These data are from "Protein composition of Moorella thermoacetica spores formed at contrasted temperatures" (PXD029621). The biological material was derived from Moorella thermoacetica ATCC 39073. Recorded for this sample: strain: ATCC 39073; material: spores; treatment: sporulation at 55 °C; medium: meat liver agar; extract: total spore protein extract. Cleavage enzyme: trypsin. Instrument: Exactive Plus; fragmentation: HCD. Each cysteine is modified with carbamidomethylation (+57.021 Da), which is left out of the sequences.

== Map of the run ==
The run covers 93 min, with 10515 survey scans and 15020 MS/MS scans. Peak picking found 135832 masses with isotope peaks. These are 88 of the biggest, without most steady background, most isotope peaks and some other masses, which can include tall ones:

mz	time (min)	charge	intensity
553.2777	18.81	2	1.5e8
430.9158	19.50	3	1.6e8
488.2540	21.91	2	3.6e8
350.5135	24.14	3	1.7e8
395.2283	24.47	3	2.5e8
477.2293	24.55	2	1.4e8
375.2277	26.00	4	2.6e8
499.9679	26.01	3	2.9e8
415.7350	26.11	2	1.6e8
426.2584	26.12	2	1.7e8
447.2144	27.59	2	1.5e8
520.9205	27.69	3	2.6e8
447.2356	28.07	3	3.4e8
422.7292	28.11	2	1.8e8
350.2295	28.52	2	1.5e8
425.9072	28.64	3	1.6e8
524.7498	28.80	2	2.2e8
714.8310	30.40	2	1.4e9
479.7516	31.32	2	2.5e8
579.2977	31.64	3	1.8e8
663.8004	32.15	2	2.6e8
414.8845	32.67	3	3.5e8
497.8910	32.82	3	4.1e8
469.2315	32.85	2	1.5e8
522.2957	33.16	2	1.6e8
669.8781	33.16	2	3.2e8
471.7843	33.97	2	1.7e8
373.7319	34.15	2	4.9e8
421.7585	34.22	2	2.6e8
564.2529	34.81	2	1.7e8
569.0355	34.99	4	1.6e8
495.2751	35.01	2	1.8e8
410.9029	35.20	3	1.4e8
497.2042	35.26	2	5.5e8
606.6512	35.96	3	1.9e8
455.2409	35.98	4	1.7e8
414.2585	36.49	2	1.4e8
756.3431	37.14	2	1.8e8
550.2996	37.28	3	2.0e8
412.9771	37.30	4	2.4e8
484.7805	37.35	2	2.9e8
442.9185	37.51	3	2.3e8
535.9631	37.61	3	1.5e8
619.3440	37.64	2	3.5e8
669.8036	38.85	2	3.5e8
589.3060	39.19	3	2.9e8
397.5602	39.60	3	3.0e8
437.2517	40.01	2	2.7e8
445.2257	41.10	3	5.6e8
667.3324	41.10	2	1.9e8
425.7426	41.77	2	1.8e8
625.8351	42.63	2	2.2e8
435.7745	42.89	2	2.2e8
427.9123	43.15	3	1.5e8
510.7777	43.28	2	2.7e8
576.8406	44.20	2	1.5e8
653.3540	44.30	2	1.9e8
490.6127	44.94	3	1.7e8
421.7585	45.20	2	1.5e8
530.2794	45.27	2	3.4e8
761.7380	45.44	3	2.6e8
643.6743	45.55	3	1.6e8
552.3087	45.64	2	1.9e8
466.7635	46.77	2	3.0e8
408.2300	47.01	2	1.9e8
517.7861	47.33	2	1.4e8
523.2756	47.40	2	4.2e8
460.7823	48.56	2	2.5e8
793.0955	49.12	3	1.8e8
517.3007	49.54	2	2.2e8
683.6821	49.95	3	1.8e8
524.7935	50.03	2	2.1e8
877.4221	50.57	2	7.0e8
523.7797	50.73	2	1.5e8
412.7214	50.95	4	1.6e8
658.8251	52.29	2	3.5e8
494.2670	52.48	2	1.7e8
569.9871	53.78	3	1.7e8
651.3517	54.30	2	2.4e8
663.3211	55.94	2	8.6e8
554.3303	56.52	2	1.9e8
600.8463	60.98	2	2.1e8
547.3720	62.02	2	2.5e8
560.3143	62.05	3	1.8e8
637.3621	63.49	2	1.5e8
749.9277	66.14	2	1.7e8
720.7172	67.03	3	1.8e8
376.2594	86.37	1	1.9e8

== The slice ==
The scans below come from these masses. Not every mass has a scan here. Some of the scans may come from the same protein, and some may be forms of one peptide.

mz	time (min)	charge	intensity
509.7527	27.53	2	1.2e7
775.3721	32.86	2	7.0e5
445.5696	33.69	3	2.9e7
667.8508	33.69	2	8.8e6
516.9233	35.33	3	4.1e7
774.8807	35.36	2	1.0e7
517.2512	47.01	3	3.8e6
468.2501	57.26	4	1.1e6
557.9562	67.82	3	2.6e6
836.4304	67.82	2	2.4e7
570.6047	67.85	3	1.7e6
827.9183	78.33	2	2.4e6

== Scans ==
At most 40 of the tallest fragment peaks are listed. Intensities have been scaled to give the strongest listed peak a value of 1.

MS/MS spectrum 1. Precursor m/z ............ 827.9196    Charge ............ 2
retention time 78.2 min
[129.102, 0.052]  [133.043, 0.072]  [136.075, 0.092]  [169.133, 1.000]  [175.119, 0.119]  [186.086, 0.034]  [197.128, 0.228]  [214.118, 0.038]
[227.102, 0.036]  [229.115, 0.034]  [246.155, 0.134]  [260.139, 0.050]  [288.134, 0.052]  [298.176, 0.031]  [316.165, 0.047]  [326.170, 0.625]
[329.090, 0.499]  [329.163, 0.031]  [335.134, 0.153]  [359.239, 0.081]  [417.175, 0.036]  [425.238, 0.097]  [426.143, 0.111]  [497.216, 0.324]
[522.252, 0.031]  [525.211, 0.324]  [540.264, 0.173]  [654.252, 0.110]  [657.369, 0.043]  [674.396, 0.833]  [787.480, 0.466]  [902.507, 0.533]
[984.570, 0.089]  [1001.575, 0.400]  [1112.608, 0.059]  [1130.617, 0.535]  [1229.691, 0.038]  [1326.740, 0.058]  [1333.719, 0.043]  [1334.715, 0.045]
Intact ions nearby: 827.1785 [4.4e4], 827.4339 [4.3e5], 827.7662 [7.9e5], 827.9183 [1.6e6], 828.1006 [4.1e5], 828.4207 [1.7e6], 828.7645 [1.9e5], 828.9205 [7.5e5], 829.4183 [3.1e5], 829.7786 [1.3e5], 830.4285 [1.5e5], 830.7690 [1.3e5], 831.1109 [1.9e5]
Ion assignments:
ion	m/z
y1	175.119
y2	246.155
y3	359.239
y6	674.396
y7	787.480
y8	902.507
y9	1001.575
y10	1130.617
y11	1229.691
y12	1326.740
b3	329.090
b4	426.143
b5	525.211
b6	654.252
y6-NH3	657.369
y10-H2O	1112.608
a5	497.216
internal-PV-CO	169.133
internal-PV	197.128
internal-VE	229.115
internal-PAF	316.165
internal-PVE	326.170
internal-PVEV	425.238
internal-PVEVD	540.264
Imm-C(cam)	133.043
Proposed sequence: (pyro)-QGCPVEVDIPAFIAR
How sure: confident
Not ruled out: none close

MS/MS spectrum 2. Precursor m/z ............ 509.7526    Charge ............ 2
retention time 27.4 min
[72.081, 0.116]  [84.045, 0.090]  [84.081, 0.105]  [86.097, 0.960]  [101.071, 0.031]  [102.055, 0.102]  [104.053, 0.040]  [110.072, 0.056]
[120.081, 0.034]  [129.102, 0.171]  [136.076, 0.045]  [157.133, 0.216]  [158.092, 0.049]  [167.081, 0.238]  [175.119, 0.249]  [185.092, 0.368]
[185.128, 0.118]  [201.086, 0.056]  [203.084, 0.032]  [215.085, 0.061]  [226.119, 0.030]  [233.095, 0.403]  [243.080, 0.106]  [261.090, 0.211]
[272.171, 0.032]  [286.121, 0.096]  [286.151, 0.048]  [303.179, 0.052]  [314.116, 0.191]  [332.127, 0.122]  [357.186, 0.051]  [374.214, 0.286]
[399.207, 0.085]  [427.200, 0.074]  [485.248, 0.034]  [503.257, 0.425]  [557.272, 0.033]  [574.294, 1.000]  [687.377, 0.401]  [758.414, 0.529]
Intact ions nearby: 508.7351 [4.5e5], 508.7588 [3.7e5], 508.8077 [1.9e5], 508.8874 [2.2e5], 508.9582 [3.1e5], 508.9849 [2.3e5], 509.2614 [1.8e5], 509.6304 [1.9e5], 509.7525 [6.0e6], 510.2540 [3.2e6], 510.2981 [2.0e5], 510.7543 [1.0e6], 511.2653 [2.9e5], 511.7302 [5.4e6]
Ion assignments:
ion	m/z
y1	175.119
y2	303.179
y3	374.214
y4	503.257
y5	574.294
y6	687.377
y7	758.414
b2	261.090
b3	332.127
y1-NH3	158.092
y2-NH3	286.151
y3-NH3	357.186
y4-H2O	485.248
y5-NH3	557.272
b2-H2O	243.080
b3-H2O	314.116
b4-H2O	427.200
a1	102.055
a2	233.095
internal-AL-CO	157.133
internal-AL	185.128
internal-AE	201.086
internal-MA	203.084
Imm-E-H2O	84.045
Imm-L/I	86.097
Imm-Q	101.071
Imm-M	104.053
Proposed sequence: EMALAEAQR
How sure: confident
Not ruled out: none close

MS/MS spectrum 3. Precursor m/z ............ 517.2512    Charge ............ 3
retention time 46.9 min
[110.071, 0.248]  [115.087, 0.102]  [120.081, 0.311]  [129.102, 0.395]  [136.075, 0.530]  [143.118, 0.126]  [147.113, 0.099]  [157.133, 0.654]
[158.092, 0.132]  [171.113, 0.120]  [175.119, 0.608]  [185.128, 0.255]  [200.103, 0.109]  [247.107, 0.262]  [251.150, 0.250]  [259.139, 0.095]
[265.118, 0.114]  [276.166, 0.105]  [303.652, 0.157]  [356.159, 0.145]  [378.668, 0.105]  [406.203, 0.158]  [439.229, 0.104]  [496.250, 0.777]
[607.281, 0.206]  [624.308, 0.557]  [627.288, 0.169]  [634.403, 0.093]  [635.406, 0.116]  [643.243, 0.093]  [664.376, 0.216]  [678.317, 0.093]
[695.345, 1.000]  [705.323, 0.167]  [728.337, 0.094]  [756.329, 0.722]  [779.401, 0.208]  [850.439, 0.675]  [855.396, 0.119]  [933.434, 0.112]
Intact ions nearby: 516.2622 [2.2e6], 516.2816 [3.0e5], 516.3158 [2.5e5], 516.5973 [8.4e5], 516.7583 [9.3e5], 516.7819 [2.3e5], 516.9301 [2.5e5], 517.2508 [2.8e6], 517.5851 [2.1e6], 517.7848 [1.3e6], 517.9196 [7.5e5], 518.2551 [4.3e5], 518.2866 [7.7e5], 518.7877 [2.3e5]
Ion assignments:
ion	m/z
y1	175.119
y2	276.166
y3	439.229
y4	496.250
y5	624.308
y6	695.345
b2	251.150
b5	627.288
b6	756.329
b6²⁺	378.668
b7	855.396
y1-NH3	158.092
y2-NH3	259.139
y5-NH3	607.281
y5-H2O²⁺	303.652
y6-NH3	678.317
a6	728.337
internal-VA-CO	143.118
internal-VA	171.113
internal-AQ	200.103
internal-YT-H2O	247.107
internal-YT	265.118
Imm-H	110.071
Imm-F	120.081
Imm-Y	136.075
Proposed sequence: IHNFN(deam)EVAQGYTR
How sure: tentative
Not ruled out: IHN(deam)FNEVAQGYTR (tentative)
The site of the modification is ambiguous.

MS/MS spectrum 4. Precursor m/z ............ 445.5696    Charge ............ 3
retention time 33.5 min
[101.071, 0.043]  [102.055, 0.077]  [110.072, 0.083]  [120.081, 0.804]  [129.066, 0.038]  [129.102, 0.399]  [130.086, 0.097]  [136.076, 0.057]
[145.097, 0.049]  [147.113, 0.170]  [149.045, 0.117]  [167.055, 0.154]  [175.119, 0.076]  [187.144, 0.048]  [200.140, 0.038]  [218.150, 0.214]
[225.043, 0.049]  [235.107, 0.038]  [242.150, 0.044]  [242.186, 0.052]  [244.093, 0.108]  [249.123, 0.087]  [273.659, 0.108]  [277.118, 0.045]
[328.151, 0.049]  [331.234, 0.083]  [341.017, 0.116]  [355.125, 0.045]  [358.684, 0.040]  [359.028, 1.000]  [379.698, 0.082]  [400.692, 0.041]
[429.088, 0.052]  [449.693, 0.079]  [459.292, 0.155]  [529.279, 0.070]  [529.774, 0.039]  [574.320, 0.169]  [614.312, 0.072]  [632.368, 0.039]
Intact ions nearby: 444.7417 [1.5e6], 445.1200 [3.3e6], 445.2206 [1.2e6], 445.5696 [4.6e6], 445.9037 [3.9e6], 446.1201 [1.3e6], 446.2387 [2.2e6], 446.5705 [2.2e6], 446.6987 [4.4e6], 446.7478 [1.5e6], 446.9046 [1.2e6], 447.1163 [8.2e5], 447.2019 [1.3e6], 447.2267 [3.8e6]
Ion assignments:
ion	m/z
y1	147.113
y2	218.150
y3	331.234
y5	459.292
y6	574.320
b2	242.186
b5	614.312
y1-H2O	129.102
y1-NH3	130.086
y2-H2O	200.140
internal-GAI	242.150
internal-DGA	244.093
Imm-Q	101.071
Imm-E	102.055
Imm-F	120.081
Proposed sequence: LKEQDFDGAIAK
How sure: confident
Not ruled out: none close

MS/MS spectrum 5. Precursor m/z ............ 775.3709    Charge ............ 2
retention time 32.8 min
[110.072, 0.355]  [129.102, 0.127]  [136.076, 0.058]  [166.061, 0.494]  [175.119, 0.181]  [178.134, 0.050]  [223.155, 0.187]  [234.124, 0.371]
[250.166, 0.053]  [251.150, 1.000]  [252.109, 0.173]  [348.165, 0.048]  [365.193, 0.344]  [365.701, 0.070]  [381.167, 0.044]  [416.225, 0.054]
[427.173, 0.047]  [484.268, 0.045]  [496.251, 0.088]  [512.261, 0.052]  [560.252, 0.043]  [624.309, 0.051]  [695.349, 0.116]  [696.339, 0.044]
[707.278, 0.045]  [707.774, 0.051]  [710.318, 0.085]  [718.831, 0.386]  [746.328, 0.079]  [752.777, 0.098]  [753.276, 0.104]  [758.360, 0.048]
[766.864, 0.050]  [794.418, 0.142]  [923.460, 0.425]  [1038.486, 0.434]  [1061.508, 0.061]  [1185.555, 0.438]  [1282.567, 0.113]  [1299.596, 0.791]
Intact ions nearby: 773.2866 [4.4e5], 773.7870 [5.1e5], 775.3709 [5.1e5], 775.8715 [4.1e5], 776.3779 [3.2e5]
Ion assignments:
ion	m/z
y1	175.119
y4	496.251
y5	624.309
y6	695.349
y7	794.418
y8	923.460
y9	1038.486
y10	1185.555
y11	1299.596
y12²⁺	718.831
b2	251.150
b3	365.193
b4	512.261
y11-NH3	1282.567
y12-NH3²⁺	710.318
b3-NH3	348.165
a2	223.155
a4	484.268
parent-NH3²⁺	766.864
internal-HN	252.109
Imm-H	110.072
Imm-Y	136.076
Proposed sequence: IHNFN(deam)EVAQGYTR
How sure: confident
Not ruled out: none close

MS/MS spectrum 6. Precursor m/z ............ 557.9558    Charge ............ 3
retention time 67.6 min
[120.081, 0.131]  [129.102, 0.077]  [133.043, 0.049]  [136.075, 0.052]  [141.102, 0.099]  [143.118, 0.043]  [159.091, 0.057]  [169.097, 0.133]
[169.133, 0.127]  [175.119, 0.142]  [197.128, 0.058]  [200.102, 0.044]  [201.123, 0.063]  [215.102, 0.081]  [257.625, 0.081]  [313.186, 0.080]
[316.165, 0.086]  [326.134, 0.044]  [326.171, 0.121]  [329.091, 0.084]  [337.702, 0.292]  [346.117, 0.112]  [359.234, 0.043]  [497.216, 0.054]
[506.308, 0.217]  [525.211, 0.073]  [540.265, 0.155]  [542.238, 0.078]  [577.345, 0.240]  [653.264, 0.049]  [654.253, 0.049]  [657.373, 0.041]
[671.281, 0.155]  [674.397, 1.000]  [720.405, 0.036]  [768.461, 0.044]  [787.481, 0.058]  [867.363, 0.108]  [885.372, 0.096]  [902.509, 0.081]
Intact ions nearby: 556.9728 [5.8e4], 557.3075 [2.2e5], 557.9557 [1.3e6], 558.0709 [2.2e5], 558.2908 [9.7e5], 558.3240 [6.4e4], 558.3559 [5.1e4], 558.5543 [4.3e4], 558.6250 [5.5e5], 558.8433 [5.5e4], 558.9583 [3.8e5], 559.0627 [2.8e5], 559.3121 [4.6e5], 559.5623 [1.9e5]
Against scan 1, this peptide measures about 17.02 Da heavier. The peaks in common include scan 1's y1, y6, y7 and y8. Shifted by that mass: scan 1's b3 to 346.117, b5 to 542.238, b6 to 671.281.
Ion assignments:
ion	m/z
y1	175.119
y4	506.308
y5	577.345
y6	674.397
y6²⁺	337.702
y7	787.481
y8	902.509
b3	346.117
b5	542.238
b6	671.281
b8	885.372
y6-NH3	657.373
b3-NH3	329.091
b5-NH3	525.211
b6-H2O	653.264
b6-NH3	654.253
b8-H2O	867.363
internal-PA-CO	141.102
internal-PA	169.097
internal-PV-CO	169.133
internal-PV	197.128
internal-VD	215.102
internal-PAF	316.165
internal-PVE	326.171
internal-PVEVD	540.265
Imm-F	120.081
Imm-C(cam)	133.043
Proposed sequence: QGCPVEVDIPAFIAR
How sure: confident
Not ruled out: none close

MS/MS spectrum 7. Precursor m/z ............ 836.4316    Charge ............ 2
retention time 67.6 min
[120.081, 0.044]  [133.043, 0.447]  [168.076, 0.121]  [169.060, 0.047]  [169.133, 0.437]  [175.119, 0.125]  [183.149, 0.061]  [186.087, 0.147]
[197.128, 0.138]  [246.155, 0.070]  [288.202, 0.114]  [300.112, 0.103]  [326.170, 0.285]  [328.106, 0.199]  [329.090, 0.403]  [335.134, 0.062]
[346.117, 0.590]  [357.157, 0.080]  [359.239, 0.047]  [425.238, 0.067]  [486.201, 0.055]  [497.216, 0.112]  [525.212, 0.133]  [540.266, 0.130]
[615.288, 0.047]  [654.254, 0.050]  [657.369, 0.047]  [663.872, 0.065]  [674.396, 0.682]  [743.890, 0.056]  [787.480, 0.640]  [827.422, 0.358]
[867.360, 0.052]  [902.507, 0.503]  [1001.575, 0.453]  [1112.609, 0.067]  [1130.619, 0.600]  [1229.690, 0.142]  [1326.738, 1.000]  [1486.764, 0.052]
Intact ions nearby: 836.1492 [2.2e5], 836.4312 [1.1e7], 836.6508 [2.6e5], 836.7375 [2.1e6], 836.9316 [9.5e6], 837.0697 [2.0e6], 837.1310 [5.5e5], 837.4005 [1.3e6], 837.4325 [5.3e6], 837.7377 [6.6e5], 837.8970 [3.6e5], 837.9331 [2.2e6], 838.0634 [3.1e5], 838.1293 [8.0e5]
Same neutral mass as scan 6, in a different charge state and at about the same time. Recurring here: scan 6's b3, y1, y6, y7 and y8.
Ion assignments:
ion	m/z
y1	175.119
y2	246.155
y3	359.239
y6	674.396
y7	787.480
y8	902.507
y9	1001.575
y10	1130.619
y11	1229.690
y12	1326.738
y12²⁺	663.872
y13	1486.764
y13²⁺	743.890
b2	186.087
b3	346.117
y6-NH3	657.369
y10-H2O	1112.609
b2-H2O	168.076
b2-NH3	169.060
b3-H2O	328.106
b3-NH3	329.090
b5-NH3	525.212
b6-NH3	654.254
b8-H2O	867.360
parent-H2O²⁺	827.422
internal-PV-CO	169.133
internal-PV	197.128
internal-PVE	326.170
internal-CPV	357.157
internal-PVEV	425.238
internal-CPVE	486.201
internal-PVEVD	540.266
Imm-F	120.081
Imm-C(cam)	133.043
Proposed sequence: QGCPVEVDIPAFIAR
How sure: confident
Not ruled out: none close

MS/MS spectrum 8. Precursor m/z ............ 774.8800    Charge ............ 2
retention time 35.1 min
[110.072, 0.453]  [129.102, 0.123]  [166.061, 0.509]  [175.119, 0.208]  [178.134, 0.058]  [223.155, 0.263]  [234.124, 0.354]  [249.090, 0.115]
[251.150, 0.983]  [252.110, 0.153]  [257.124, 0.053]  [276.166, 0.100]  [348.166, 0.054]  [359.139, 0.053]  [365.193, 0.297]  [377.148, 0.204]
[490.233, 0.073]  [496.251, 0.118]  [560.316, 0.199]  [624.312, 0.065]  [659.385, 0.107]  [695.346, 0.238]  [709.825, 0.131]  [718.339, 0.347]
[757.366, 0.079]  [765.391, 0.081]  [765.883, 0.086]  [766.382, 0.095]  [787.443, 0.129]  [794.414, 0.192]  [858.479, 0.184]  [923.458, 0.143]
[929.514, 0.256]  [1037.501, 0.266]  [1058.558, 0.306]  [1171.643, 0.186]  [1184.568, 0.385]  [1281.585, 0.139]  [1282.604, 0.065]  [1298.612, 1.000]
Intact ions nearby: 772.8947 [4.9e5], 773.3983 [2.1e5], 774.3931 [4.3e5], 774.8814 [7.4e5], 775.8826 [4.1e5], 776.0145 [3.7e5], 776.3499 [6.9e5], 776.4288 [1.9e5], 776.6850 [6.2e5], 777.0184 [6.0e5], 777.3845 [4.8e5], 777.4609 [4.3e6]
Compared with scan 5, the neutral mass is about 0.98 Da lighter. Recurring here: scan 5's b2, b3, y1, y4, y5, y6, y7 and y8. Moved by the same mass, divided by the ion's charge: that scan's y9 to 1037.501, y10 to 1184.568, y11 to 1298.612, y12²⁺ to 718.339.
Ion assignments:
ion	m/z
y1	175.119
y2	276.166
y4	496.251
y5	624.312
y6	695.346
y7	794.414
y8	923.458
y9	1037.501
y10	1184.568
y11	1298.612
y12²⁺	718.339
b2	251.150
b3	365.193
y11-NH3	1281.585
y12-NH3²⁺	709.825
b3-NH3	348.166
a2	223.155
parent-H2O²⁺	765.883
internal-HN	252.110
internal-AQG	257.124
internal-FNEV	490.233
Imm-H	110.072
parent-H2O²⁺+i	766.382
Proposed sequence: IHNFNEVAQGYTR
How sure: confident
Not ruled out: none close

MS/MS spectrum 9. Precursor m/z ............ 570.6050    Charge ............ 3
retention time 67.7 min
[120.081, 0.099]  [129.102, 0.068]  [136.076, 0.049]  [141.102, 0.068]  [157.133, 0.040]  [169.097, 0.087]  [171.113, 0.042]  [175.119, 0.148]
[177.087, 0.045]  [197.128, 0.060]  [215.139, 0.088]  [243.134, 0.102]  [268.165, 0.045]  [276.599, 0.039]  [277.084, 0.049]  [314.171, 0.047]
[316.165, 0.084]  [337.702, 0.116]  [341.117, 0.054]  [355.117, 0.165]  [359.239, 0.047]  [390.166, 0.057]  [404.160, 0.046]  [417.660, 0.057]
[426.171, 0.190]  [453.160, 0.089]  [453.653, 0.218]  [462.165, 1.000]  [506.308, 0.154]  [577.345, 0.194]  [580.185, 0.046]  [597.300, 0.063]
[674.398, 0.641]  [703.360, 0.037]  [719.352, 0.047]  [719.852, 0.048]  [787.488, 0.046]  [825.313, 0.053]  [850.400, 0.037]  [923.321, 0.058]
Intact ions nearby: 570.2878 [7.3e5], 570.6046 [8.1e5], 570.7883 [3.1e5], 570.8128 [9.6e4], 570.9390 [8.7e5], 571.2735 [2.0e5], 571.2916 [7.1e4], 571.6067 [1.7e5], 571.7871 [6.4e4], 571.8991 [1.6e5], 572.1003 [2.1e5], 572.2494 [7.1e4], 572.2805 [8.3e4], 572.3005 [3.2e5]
Ion assignments:
ion	m/z
y1	175.119
y3	359.239
y4	506.308
y5	577.345
y6	674.398
y6²⁺	337.702
y7	787.488
b8	923.321
internal-PAF	316.165
Imm-F	120.081
Proposed sequence: QGCPVEVDIPAFIAR + a calcium ion in place of two protons (+37.947 Da) (site open)
How sure: tentative
Not ruled out: none close

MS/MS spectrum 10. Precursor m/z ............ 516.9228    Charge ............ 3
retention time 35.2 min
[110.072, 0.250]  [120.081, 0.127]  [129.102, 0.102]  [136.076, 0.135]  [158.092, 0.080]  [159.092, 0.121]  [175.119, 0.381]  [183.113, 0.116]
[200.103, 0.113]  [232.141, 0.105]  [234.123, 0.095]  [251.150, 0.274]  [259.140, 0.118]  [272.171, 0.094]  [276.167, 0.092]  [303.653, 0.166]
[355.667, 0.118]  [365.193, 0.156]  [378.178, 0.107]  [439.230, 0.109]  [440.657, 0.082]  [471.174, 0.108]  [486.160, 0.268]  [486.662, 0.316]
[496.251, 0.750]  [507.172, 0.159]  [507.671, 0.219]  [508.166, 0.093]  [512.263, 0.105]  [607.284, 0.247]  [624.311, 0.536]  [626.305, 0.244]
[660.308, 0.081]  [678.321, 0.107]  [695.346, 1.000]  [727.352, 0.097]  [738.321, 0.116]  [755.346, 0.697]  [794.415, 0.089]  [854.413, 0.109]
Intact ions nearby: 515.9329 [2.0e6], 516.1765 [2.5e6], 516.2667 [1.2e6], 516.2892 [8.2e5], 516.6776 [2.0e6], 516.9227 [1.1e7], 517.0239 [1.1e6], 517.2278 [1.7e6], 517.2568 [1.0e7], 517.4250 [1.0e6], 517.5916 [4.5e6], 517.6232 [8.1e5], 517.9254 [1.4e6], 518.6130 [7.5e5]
The same neutral mass as scan 8, in a different charge state and at about the same time. Recurring here: scan 8's b2, b3, y1, y2, y4, y5, y6 and y7.
Ion assignments:
ion	m/z
y1	175.119
y2	276.167
y3	439.230
y4	496.251
y5	624.311
y6	695.346
y7	794.415
b2	251.150
b3	365.193
b4	512.263
b5	626.305
b6	755.346
b6²⁺	378.178
b7	854.413
y1-NH3	158.092
y2-NH3	259.140
y5-NH3	607.284
y5-H2O²⁺	303.653
y6-NH3	678.321
b6-NH3	738.321
a6	727.352
internal-AQ	200.103
Imm-H	110.072
Imm-F	120.081
Imm-Y	136.076
Proposed sequence: IHNFNEVAQGYTR
How sure: confident
Not ruled out: none close

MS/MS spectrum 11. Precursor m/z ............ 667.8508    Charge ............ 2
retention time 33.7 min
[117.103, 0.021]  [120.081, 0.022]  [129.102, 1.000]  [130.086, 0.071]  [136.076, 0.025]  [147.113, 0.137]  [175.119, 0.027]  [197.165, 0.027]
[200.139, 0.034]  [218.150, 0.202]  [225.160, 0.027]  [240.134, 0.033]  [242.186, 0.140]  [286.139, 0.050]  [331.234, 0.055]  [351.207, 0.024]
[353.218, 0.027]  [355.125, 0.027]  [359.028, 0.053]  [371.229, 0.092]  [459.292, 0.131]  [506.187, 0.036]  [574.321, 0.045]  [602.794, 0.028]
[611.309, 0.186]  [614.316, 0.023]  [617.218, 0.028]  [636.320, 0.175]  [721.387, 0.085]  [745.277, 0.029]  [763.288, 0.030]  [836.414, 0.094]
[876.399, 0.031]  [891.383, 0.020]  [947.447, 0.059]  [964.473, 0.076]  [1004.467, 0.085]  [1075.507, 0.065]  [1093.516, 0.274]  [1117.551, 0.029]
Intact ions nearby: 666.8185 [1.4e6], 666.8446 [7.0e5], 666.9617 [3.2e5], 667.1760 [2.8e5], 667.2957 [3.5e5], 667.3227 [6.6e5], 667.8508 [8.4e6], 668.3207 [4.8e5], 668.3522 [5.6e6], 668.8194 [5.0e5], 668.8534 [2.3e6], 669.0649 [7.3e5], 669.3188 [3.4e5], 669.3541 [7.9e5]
The same neutral mass as scan 4, in a different charge state and at about the same time. Recurring here: scan 4's b2, b5, y1, y2, y3, y5 and y6.
Ion assignments:
ion	m/z
y1	147.113
y2	218.150
y3	331.234
y5	459.292
y6	574.321
y7	721.387
y8	836.414
y9	964.473
y10	1093.516
y11²⁺	611.309
b2	242.186
b3	371.229
b5	614.316
b9	1004.467
b10	1117.551
y1-H2O	129.102
y1-NH3	130.086
y2-H2O	200.139
y9-NH3	947.447
y10-H2O	1075.507
y11-NH3²⁺	602.794
b2-NH3	225.160
b3-H2O	353.218
internal-QDFD	506.187
Imm-F	120.081
Proposed sequence: LKEQDFDGAIAK
How sure: confident
Not ruled out: none close

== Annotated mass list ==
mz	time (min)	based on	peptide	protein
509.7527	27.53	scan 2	EMALAEAQR	Sulfide dehydrogenase (Flavoprotein) subunit SudA (Q2RIB3)
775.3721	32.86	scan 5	IHNFN(deam)EVAQGYTR	Sulfide dehydrogenase (Flavoprotein) subunit SudA (Q2RIB3)
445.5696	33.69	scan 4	LKEQDFDGAIAK	Sulfide dehydrogenase (Flavoprotein) subunit SudA (Q2RIB3)
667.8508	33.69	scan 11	LKEQDFDGAIAK	Sulfide dehydrogenase (Flavoprotein) subunit SudA (Q2RIB3)
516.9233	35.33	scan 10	IHNFNEVAQGYTR	Sulfide dehydrogenase (Flavoprotein) subunit SudA (Q2RIB3)
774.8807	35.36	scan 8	IHNFNEVAQGYTR	Sulfide dehydrogenase (Flavoprotein) subunit SudA (Q2RIB3)
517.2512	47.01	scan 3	IHNFN(deam)EVAQGYTR (site uncertain)	Sulfide dehydrogenase (Flavoprotein) subunit SudA (Q2RIB3)
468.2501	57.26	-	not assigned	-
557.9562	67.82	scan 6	QGCPVEVDIPAFIAR	Sulfide dehydrogenase (Flavoprotein) subunit SudA (Q2RIB3)
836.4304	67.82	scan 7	QGCPVEVDIPAFIAR	Sulfide dehydrogenase (Flavoprotein) subunit SudA (Q2RIB3)
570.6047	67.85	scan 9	QGCPVEVDIPAFIAR + a calcium ion in place of two protons (+37.947 Da) (site open) (only a guess)	Sulfide dehydrogenase (Flavoprotein) subunit SudA (Q2RIB3), if the peptide is right
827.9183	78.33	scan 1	(pyro)-QGCPVEVDIPAFIAR	Sulfide dehydrogenase (Flavoprotein) subunit SudA (Q2RIB3)

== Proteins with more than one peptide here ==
- Scans 1, 2, 3, 4, 5, 6, 7, 8, 10 and 11: 4 peptides of Sulfide dehydrogenase (Flavoprotein) subunit SudA (Moth_1517, Q2RIB3). These scans cover residues 19-40 and 51-77 of its 463 residues. Scan 9 may belong here too.